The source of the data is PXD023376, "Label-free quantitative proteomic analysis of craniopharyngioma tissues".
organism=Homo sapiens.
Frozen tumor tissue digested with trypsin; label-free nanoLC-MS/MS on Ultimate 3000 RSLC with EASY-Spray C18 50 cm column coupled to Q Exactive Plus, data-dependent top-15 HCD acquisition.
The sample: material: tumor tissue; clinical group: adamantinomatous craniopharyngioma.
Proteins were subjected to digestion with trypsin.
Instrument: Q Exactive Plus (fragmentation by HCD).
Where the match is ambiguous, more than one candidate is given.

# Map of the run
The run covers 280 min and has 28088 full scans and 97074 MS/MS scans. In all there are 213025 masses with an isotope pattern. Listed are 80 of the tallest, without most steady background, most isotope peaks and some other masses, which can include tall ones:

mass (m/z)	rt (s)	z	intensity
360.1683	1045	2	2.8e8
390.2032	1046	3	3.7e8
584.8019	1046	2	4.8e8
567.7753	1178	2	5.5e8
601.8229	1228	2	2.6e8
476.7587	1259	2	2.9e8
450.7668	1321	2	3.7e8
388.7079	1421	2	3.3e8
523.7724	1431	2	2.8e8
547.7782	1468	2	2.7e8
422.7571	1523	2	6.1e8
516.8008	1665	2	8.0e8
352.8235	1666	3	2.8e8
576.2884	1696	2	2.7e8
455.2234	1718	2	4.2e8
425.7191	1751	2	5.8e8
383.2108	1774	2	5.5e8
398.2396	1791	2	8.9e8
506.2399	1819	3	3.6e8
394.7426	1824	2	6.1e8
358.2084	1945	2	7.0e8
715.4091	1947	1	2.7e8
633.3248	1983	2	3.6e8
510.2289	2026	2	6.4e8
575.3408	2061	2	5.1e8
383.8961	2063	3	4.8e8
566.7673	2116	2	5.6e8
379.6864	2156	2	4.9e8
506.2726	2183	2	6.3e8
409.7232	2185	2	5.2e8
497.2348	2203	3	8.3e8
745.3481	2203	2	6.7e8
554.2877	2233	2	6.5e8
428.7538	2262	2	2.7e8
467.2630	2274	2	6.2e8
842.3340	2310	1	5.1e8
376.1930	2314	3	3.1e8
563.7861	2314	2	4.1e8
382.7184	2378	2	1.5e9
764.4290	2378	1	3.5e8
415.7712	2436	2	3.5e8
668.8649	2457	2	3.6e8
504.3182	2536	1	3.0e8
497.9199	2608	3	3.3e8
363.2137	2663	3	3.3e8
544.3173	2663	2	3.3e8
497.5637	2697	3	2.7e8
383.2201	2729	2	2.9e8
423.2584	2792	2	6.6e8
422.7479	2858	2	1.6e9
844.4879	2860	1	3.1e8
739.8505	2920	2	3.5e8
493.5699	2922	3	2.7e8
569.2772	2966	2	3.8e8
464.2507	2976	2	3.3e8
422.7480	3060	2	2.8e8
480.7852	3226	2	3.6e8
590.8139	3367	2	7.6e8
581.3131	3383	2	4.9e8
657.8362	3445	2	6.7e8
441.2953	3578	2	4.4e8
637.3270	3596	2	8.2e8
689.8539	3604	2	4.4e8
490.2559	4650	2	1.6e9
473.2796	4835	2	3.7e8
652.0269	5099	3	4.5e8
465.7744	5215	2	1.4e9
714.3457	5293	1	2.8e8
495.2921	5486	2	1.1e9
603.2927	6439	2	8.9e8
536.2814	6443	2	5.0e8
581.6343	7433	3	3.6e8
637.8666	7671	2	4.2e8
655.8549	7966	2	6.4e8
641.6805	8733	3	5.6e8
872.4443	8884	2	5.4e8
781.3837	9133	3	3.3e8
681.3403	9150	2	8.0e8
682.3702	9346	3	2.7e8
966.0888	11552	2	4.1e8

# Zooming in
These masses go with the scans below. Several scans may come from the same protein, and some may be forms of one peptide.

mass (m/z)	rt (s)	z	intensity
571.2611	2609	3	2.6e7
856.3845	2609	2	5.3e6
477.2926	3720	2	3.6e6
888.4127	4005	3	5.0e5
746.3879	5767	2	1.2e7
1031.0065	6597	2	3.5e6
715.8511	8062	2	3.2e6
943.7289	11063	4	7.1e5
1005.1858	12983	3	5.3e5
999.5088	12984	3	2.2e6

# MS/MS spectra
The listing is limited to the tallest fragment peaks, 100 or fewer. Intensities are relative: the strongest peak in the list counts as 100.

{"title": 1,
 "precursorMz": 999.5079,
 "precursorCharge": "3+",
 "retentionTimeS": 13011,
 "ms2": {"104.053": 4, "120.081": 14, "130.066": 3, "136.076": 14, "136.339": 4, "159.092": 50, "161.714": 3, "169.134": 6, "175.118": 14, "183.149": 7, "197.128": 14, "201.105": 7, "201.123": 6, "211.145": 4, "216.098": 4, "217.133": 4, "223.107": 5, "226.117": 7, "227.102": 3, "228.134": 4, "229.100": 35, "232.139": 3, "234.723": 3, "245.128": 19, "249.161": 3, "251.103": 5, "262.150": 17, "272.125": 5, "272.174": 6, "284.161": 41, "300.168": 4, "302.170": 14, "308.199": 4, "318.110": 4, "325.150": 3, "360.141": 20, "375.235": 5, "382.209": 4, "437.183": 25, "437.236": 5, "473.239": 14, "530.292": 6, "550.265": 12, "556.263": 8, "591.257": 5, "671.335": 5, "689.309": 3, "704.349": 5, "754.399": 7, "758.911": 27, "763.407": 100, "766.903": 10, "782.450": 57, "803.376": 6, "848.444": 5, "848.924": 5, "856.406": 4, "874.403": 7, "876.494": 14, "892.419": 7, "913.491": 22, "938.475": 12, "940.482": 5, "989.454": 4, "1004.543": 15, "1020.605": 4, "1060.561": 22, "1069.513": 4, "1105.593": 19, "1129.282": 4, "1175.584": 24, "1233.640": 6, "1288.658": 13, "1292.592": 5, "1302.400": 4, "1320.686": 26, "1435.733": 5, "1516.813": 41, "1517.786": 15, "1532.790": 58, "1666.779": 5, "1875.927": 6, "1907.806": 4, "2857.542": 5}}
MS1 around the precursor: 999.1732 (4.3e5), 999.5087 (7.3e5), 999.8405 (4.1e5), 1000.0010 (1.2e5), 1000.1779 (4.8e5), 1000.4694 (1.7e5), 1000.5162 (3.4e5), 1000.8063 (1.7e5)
Peak annotations:
104.053	imm M
136.076	imm Y
159.092	imm W
169.134	int(PV-CO)
175.118	y1
183.149	int(PI-CO)
197.128	int(PV)
201.105	int(PM-CO)
201.123	int(LS)
211.145	int(PI)
216.098	int(SQ)
223.107	a2
226.117	int(PQ)
229.100	int(PM)
245.128	y2-NH3
251.103	b2
262.150	y2
272.174	int(WL-CO)
284.161	int(PVS)
300.168	int(WL)
302.170	int(LST)
308.199	int(PIP)
360.141	int(PMM)
375.235	y3
382.209	y6 2+
437.183	b3
550.265	b4
556.263	int(PMMPV)
758.911	y13 2+
763.407	y6
876.494	y7
892.419	b8-H2O
938.475	y16 2+
1004.543	y8
1105.593	y9
1233.640	y10
1320.686	y11
1516.813	y13
1875.927	y16
What it could be:
  SYWLSTTAPIPMMPVSQTQIPQYISR with an M+1 precursor - 0.99
Source protein: Collagen alpha-6(IV) chain (COL4A6, Q14031)

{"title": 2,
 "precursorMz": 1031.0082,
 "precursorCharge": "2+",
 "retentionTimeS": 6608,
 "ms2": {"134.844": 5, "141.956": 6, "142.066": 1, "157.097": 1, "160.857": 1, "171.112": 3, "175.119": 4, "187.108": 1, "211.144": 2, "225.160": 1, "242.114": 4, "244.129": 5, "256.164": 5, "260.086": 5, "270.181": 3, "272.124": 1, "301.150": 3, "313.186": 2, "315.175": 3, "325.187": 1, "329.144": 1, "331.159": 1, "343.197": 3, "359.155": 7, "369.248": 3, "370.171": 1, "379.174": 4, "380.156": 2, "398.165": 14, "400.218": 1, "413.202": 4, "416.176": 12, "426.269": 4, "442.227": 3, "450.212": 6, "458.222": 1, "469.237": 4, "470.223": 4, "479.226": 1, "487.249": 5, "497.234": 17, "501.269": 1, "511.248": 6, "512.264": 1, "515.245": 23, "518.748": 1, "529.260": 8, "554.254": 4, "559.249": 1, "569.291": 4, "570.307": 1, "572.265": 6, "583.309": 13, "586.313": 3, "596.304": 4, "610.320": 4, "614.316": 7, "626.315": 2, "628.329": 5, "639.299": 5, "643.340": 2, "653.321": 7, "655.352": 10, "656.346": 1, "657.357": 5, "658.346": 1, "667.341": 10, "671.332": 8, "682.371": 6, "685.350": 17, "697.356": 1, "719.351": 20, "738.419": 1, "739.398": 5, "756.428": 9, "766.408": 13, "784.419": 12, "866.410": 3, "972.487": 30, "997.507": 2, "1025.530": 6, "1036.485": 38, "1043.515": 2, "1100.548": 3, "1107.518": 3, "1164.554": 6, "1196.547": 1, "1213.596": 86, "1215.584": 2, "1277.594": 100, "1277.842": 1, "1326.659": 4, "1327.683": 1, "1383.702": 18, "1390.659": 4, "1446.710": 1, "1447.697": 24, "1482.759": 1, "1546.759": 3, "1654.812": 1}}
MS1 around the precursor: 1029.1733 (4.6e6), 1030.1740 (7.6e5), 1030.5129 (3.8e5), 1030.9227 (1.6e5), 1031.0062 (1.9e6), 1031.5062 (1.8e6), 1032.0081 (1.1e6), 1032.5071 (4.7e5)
Peak annotations:
157.097	b2
171.112	int(GL)
175.119	y1
187.108	int(VS)
242.114	int(P[+15.9949]GA)
244.129	int(GVS)
256.164	b3
260.086	int(SGD)
270.181	int(VGL)
272.124	int(GDV)
301.150	int(GVSG)
315.175	y3-CH4SO
325.187	b4-H2O
329.144	int(GDVG)
343.197	b4
359.155	int(VSGD)
379.174	y3
400.218	b5
450.212	y4
487.249	a6
497.234	b6-H2O
515.245	b6
559.249	int(P[+15.9949]GAP[+15.9949]GF)
596.304	b7-H2O
614.316	b7
639.299	y13 2+
643.340	a8
653.321	b8-H2O
655.352	y7-CH4SO
671.332	b8
719.351	y7
756.428	a9
766.408	b9-H2O
784.419	b9
866.410	y8
972.487	y10-CH4SO
1025.530	b12
1036.485	y10
1100.548	y12-CH4SO
1107.518	y11
1164.554	y12
1213.596	y13-CH4SO
1277.594	y13
1383.702	y15-CH4SO
1390.659	y14
1447.697	y15
1482.759	y16-CH4SO
1546.759	y16
1654.812	y18-CH4SO
What it could be:
  VGVSGDVGLP[+15.9949]GAP[+15.9949]GFP[+15.9949]GVAGM[+15.9949]R - 0.75
Source protein: Collagen alpha-6(IV) chain (COL4A6, Q14031), if the peptide is right

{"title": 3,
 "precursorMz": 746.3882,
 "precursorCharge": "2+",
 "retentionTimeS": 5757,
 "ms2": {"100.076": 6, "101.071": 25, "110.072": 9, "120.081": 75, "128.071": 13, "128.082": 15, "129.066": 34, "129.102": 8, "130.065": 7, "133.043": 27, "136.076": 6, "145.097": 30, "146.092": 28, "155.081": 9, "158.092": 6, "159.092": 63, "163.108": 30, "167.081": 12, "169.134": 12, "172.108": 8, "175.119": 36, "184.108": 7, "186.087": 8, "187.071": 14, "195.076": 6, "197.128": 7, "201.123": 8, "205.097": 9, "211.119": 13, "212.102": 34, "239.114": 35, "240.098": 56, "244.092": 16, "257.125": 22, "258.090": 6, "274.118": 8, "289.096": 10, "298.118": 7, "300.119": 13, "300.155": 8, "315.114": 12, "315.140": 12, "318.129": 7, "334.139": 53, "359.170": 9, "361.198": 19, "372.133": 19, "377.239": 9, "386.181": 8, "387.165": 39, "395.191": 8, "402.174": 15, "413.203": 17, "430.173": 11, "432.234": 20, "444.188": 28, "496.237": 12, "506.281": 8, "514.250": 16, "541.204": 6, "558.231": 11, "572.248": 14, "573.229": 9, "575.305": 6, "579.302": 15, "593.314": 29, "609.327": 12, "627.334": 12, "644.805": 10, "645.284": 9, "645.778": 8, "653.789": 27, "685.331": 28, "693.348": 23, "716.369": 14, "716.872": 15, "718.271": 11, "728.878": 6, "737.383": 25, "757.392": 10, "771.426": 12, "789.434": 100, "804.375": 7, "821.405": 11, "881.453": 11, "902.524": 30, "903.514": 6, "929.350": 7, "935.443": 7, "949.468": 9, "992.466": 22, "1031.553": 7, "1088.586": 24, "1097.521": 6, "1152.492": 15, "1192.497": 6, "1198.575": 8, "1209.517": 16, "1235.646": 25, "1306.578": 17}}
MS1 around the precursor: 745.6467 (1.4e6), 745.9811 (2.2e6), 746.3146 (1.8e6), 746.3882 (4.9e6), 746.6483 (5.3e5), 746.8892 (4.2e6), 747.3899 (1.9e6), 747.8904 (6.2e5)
Peak annotations: nothing assigned
What it could be: not identified

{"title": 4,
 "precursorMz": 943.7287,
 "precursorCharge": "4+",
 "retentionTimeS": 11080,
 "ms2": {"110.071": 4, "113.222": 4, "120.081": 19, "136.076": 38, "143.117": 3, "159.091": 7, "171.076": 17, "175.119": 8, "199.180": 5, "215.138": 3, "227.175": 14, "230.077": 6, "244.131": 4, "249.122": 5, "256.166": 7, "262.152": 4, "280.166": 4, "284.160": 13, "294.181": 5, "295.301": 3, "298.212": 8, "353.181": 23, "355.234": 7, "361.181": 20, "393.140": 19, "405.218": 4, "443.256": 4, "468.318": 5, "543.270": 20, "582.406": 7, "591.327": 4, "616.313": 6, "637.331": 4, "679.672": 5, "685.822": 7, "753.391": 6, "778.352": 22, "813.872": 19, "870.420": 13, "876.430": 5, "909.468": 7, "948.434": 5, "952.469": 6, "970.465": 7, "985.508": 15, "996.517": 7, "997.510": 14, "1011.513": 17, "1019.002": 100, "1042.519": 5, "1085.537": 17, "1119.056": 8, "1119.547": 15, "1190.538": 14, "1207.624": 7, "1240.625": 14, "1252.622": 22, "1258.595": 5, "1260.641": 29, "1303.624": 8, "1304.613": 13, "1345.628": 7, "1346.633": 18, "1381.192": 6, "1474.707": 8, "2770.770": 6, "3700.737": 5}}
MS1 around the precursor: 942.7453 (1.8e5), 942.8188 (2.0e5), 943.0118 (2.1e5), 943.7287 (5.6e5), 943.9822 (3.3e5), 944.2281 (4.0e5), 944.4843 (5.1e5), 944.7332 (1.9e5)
Peak annotations:
120.081	imm F
171.076	int(P[+15.9949]G)
175.119	y1
199.180	int(LI-CO)
227.175	int(LI)
284.160	int(P[+15.9949]GL)
298.212	int(LIA)
355.234	int(LIAG)
361.181	y3
543.270	y10 2+
616.313	b6
679.672	y20 3+
685.822	y13 2+
778.352	y15 2+
813.872	y16 2+
870.420	y17 2+
970.465	y19 2+
1011.513	b11
1019.002	y20 2+
1085.537	y10
1119.056	y22 2+
1252.622	b14
1260.641	y25 2+
1381.192	y28 2+
What it could be:
  GFP[+15.9949]GLQGPAGLP[+15.9949]GAP[+15.9949]GISLPSLIAGQP[+15.9949]GDP[+15.9949]GRP[+15.9949]GLDGER - 0.35
Source protein: Collagen alpha-6(IV) chain (COL4A6, Q14031), if the peptide is right

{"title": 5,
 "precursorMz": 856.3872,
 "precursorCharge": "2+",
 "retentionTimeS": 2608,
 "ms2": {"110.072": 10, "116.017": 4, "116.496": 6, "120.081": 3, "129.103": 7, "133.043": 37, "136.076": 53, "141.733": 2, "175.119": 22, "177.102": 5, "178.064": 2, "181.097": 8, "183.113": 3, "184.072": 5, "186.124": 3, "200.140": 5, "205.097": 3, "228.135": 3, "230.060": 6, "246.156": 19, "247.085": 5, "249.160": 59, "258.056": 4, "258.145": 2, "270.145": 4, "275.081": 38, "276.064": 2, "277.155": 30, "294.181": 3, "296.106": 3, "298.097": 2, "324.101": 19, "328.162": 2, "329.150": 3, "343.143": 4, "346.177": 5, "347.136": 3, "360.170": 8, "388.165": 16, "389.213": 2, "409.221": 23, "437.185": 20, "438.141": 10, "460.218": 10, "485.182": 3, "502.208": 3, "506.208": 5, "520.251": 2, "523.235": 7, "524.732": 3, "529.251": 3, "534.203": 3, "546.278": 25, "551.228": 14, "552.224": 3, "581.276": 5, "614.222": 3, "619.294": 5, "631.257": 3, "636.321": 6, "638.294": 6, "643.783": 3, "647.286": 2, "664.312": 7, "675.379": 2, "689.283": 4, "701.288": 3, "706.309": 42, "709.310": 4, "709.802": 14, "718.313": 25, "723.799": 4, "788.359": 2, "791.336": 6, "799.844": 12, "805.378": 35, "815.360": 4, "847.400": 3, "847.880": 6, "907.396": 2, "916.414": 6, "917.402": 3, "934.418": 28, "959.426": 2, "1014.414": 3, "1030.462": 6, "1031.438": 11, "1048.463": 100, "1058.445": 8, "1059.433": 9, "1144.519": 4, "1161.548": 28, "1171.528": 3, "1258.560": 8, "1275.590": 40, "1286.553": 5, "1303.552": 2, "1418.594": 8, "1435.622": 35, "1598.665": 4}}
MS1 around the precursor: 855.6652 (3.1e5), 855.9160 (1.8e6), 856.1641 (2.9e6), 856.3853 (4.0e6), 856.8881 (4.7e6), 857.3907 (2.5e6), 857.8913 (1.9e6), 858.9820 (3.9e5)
Peak annotations:
110.072	imm H
133.043	imm C(cam)
136.076	imm Y
175.119	y1
200.140	int(NI-CO)
228.135	int(NI)
246.156	y2
247.085	int(C[+57.0215]N-CO)
249.160	a2
275.081	int(C[+57.0215]N)
277.155	b2
296.106	int(YC[+57.0215]-CO)
298.097	int(C[+57.0215]H)
324.101	int(YC[+57.0215])
388.165	int(C[+57.0215]NI)
409.221	y3
437.185	b3
438.141	int(YC[+57.0215]N)
502.208	int(C[+57.0215]NIN)
523.235	a4
524.732	y8 2+
529.251	y4-NH3
534.203	b4-NH3
546.278	y4
551.228	b4
581.276	y9 2+
636.321	a5
638.294	y10 2+
647.286	b5-NH3
664.312	b5
689.283	y5-NH3
706.309	y5
709.310	y11-H2O 2+
709.802	y11-NH3 2+
718.313	y11 2+
791.336	y12-NH3 2+
799.844	y12 2+
805.378	y6
847.880	precursor-NH3 2+
907.396	b7
916.414	y7-H2O
917.402	y7-NH3
934.418	y7
1031.438	y8-NH3
1048.463	y8
1144.519	y9-NH3
1161.548	y9
1258.560	y10-NH3
1275.590	y10
1303.552	b10
1418.594	y11-NH3
1435.622	y11
What it could be:
  IYC[+57.0215]NINEVC[+57.0215]HYAR - 0.99
Source protein: Collagen alpha-6(IV) chain (COL4A6, Q14031)

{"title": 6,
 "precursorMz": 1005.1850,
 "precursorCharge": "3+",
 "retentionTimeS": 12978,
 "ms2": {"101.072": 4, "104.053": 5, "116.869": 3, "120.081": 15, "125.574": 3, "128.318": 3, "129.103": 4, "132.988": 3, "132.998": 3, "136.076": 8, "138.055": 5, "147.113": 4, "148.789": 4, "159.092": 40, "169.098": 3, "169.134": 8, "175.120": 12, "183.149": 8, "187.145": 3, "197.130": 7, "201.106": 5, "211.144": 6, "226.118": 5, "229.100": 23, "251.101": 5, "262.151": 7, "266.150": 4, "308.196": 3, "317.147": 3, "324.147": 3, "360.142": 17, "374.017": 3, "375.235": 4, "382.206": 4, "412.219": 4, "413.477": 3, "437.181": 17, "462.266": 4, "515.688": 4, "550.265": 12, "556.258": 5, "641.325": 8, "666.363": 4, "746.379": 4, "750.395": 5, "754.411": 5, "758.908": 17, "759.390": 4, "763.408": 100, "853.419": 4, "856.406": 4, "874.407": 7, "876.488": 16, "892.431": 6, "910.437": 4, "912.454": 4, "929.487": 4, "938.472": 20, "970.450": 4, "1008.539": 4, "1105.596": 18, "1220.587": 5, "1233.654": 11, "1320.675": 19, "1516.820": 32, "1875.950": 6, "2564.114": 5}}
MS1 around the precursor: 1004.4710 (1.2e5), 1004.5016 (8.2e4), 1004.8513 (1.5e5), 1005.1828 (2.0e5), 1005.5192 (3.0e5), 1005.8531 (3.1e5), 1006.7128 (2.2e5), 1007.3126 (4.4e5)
Peak annotations:
101.072	imm Q
104.053	imm M
136.076	imm Y
159.092	imm W
169.134	int(PV-CO)
175.120	y1
183.149	int(IP-CO)
197.130	int(PV)
201.106	int(PM-CO)
211.144	int(IP)
226.118	int(PQ)
229.100	int(PM)
251.101	b2
262.151	y2
317.147	int(SQT)
360.142	int(PMM)
375.235	y3
382.206	y6 2+
412.219	int(PVSQ)
437.181	b3
550.265	b4
556.258	int(PMMPV)
641.325	int(PVSQTQ)
666.363	y5
746.379	y6-NH3
750.395	y13-NH3 2+
758.908	y13 2+
763.408	y6
876.488	y7
892.431	b8-H2O
910.437	b8
938.472	y16 2+
1105.596	y9
1233.654	y10
1320.675	y11
1516.820	y13
1875.950	y16
What it could be:
  SYWLSTTAP[+15.9949]IPMMPVSQTQIPQYISR with an M+2 precursor - 0.90
Source protein: Collagen alpha-6(IV) chain (COL4A6, Q14031)

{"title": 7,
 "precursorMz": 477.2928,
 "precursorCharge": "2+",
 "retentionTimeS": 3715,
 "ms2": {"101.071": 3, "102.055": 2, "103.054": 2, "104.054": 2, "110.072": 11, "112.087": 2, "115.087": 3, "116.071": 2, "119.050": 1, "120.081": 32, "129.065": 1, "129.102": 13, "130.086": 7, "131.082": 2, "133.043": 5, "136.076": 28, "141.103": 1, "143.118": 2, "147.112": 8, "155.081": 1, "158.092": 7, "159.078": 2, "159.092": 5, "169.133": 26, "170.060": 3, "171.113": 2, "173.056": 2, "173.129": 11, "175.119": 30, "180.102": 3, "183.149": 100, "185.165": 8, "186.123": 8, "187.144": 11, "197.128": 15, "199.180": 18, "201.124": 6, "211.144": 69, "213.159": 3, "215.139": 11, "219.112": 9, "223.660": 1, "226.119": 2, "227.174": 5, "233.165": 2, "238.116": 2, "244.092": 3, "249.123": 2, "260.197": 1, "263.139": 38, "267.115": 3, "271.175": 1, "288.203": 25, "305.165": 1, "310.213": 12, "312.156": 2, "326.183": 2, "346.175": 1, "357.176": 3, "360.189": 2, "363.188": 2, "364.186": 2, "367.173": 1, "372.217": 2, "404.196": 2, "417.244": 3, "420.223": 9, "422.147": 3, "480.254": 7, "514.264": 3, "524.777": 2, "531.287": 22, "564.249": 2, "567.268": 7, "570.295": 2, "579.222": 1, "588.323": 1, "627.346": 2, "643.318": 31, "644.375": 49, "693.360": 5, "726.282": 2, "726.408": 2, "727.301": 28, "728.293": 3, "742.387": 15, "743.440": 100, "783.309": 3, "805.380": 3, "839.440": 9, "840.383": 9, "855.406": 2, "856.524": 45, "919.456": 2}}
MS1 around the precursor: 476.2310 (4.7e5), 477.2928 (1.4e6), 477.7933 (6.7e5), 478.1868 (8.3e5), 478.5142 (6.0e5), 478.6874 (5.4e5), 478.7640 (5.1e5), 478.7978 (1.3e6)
Peak annotations:
102.055	imm E
112.087	imm R-NH3
158.092	y1-NH3
175.119	y1
183.149	a2
185.165	int(LV-CO)
211.144	b2
213.159	int(LV)
244.092	int(NE)
271.175	y2-NH3
288.203	y2
310.213	b3
357.176	int(LNE)
417.244	y3
514.264	y4-NH3
531.287	y4
627.346	y5-NH3
644.375	y5
726.408	y6-NH3
743.440	y6
856.524	y7
What it could be:
  PLVLNEIR - 0.99
Source protein: 17S U2 SnRNP complex component HTATSF1 (HTATSF1, O43719)

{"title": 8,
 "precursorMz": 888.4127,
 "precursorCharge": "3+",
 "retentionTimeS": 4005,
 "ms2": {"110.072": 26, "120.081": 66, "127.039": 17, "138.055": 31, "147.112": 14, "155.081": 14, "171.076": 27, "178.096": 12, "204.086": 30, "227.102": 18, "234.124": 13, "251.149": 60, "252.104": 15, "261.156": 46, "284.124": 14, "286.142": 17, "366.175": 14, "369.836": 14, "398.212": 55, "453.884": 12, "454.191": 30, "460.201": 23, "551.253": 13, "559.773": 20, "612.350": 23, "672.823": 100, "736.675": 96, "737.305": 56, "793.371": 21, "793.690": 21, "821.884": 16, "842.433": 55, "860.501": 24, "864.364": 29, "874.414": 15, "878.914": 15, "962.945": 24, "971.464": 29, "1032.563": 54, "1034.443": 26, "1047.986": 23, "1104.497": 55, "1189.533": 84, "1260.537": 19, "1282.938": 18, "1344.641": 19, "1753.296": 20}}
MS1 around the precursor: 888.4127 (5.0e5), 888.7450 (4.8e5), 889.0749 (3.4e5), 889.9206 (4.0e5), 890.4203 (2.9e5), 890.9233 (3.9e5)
Peak annotations:
110.072	imm H
120.081	imm F
147.112	y1
171.076	int(P[+15.9949]G)
227.102	int(P[+15.9949]P[+15.9949])
251.149	int(LH)
261.156	y2
284.124	int(P[+15.9949]GP[+15.9949])
286.142	b3
398.212	y3
454.191	int(P[+15.9949]GP[+15.9949]P[+15.9949]G)
551.253	b6-H2O
559.773	y9 2+
612.350	y5
672.823	y11 2+
842.433	y7
962.945	y17 2+
971.464	y8
1047.986	y19 2+
1104.497	y20 2+
1189.533	y22 2+
1344.641	y11
What it could be:
  DGLP[+15.9949]GP[+15.9949]P[+15.9949]GP[+15.9949]P[+15.9949]GP[+15.9949]PSPEFETETLHNK - 0.25
  DGLP[+15.9949]GP[+15.9949]P[+15.9949]GP[+15.9949]P[+15.9949]GPP[+15.9949]SPEFETETLHNK - 0.25
  DGLP[+15.9949]GP[+15.9949]P[+15.9949]GPP[+15.9949]GP[+15.9949]P[+15.9949]SPEFETETLHNK - 0.25
Source protein: Collagen alpha-6(IV) chain (COL4A6, Q14031), if the peptide is right

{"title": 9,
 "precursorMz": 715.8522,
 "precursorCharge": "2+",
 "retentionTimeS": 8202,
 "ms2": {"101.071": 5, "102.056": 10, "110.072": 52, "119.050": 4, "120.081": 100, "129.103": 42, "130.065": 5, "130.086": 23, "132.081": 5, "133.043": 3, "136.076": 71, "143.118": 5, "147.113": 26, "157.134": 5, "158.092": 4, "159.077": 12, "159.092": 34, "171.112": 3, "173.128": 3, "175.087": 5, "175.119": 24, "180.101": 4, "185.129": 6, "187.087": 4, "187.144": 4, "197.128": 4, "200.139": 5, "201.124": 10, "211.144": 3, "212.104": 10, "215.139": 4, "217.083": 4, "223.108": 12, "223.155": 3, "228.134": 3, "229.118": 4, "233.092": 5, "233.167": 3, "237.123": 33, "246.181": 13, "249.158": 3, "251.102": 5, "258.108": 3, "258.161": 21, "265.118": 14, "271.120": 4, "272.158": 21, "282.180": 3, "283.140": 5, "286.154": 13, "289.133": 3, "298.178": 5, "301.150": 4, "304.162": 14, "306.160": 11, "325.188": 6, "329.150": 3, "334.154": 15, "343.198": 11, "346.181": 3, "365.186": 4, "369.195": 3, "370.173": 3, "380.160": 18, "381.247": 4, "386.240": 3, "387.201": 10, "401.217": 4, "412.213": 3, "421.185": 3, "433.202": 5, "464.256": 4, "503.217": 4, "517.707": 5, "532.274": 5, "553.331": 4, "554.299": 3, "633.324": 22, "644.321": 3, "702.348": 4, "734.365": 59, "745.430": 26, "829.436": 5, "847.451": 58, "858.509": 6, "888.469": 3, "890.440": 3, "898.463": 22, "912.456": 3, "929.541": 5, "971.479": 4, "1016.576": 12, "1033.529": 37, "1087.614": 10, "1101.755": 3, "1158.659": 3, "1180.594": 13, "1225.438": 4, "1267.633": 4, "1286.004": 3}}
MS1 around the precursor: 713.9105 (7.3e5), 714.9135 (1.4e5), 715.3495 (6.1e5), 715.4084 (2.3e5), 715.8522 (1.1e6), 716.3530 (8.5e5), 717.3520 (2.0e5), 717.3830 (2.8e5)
Peak annotations:
102.056	imm E
120.081	imm F
136.076	imm Y
158.092	y1-NH3
159.092	imm W
173.128	int(TV-CO)
175.119	y1
187.144	int(LT-CO)
197.128	int(LT-H2O)
201.124	int(TV)
215.139	int(LT)
223.108	a2
229.118	int(VE)
233.092	b2-H2O
251.102	b2
286.154	y2-H2O
304.162	y2
306.160	int(FW-CO)
334.154	int(FW)
370.173	a3
380.160	b3-H2O
401.217	int(WLT)
421.185	int(SFW)
433.202	y3
532.274	y4
633.324	y5
734.365	y6
829.436	y7-H2O
847.451	y7
1033.529	y8
1180.594	y9
1267.633	y10
What it could be:
  YSFWLTTVEER - 0.99
Source protein: Collagen alpha-6(IV) chain (COL4A6, Q14031)

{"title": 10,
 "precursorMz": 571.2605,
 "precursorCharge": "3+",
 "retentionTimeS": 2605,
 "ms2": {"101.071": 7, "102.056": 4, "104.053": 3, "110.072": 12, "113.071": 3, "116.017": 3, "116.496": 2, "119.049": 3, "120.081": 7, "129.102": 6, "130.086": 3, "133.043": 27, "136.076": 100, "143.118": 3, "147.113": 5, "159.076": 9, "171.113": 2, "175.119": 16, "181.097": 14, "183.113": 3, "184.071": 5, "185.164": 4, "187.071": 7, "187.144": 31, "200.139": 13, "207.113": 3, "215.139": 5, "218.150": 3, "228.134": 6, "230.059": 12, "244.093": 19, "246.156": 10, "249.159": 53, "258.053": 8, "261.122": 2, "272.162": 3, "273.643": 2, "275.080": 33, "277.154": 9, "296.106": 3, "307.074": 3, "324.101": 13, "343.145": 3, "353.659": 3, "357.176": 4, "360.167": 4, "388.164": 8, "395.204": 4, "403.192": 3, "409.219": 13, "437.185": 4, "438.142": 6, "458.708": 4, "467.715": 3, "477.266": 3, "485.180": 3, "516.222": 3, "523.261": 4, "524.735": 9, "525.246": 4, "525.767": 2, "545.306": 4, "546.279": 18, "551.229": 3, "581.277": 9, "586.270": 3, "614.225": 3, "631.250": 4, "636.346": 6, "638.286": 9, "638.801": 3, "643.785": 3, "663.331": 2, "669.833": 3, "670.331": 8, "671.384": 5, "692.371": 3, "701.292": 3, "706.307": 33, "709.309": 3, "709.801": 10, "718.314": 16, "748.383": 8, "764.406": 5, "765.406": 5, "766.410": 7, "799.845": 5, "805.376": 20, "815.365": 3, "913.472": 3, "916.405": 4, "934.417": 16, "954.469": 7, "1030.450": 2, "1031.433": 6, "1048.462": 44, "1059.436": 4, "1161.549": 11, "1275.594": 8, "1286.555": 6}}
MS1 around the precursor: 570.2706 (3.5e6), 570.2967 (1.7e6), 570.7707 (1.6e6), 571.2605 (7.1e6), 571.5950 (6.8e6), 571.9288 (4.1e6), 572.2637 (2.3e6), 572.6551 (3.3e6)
Same neutral mass as scan 5, in a different charge state and at about the same time. Recurring here: that scan's y7, y8, y8 2+, y9, y9 2+, y10, y11 2+ and y12 2+.
Peak annotations:
102.056	imm E
110.072	imm H
133.043	imm C(cam)
136.076	imm Y
175.119	y1
200.139	int(NI-CO)
228.134	int(NI)
244.093	int(NE)
246.156	y2
249.159	a2
273.643	y4 2+
275.080	int(C[+57.0215]N)
277.154	b2
296.106	int(YC[+57.0215]-CO)
324.101	int(YC[+57.0215])
353.659	y5 2+
357.176	int(INE)
388.164	int(C[+57.0215]NI)
403.192	y6 2+
409.219	y3
437.185	b3
438.142	int(YC[+57.0215]N)
458.708	y7-H2O 2+
467.715	y7 2+
516.222	y8-NH3 2+
524.735	y8 2+
546.279	y4
551.229	b4
581.277	y9 2+
706.307	y5
709.309	y11-H2O 2+
709.801	y11-NH3 2+
718.314	y11 2+
799.845	y12 2+
805.376	y6
916.405	y7-H2O
934.417	y7
1030.450	y8-H2O
1031.433	y8-NH3
1048.462	y8
1161.549	y9
1275.594	y10
What it could be:
  IYC[+57.0215]NINEVC[+57.0215]HYAR - 0.99
Source protein: Collagen alpha-6(IV) chain (COL4A6, Q14031)

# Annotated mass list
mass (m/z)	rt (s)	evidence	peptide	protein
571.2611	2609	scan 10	IYC[+57.0215]NINEVC[+57.0215]HYAR	COL4A6
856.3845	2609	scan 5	IYC[+57.0215]NINEVC[+57.0215]HYAR	COL4A6
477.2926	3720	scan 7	PLVLNEIR	HTATSF1
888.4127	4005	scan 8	DGLP[+15.9949]GP[+15.9949]P[+15.9949]GP[+15.9949]P[+15.9949]GP[+15.9949]PSPEFETETLHNK (only a guess)	COL4A6, if the peptide is right
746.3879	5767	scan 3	unassigned	-
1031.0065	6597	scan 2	VGVSGDVGLP[+15.9949]GAP[+15.9949]GFP[+15.9949]GVAGM[+15.9949]R (uncertain)	COL4A6, if the peptide is right
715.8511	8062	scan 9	YSFWLTTVEER	COL4A6
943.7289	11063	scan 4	GFP[+15.9949]GLQGPAGLP[+15.9949]GAP[+15.9949]GISLPSLIAGQP[+15.9949]GDP[+15.9949]GRP[+15.9949]GLDGER (only a guess)	COL4A6, if the peptide is right
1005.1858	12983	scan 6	SYWLSTTAP[+15.9949]IPMMPVSQTQIPQYISR with an M+2 precursor	COL4A6
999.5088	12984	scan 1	SYWLSTTAPIPMMPVSQTQIPQYISR with an M+1 precursor	COL4A6

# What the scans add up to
- Scans 1, 5, 6, 9 and 10: 3 peptides of Collagen alpha-6(IV) chain (COL4A6, Q14031). These scans cover residues 1525-1537, 1542-1567 and 1650-1660 of its 1691 residues. Scans 2, 4 and 8 may belong here too.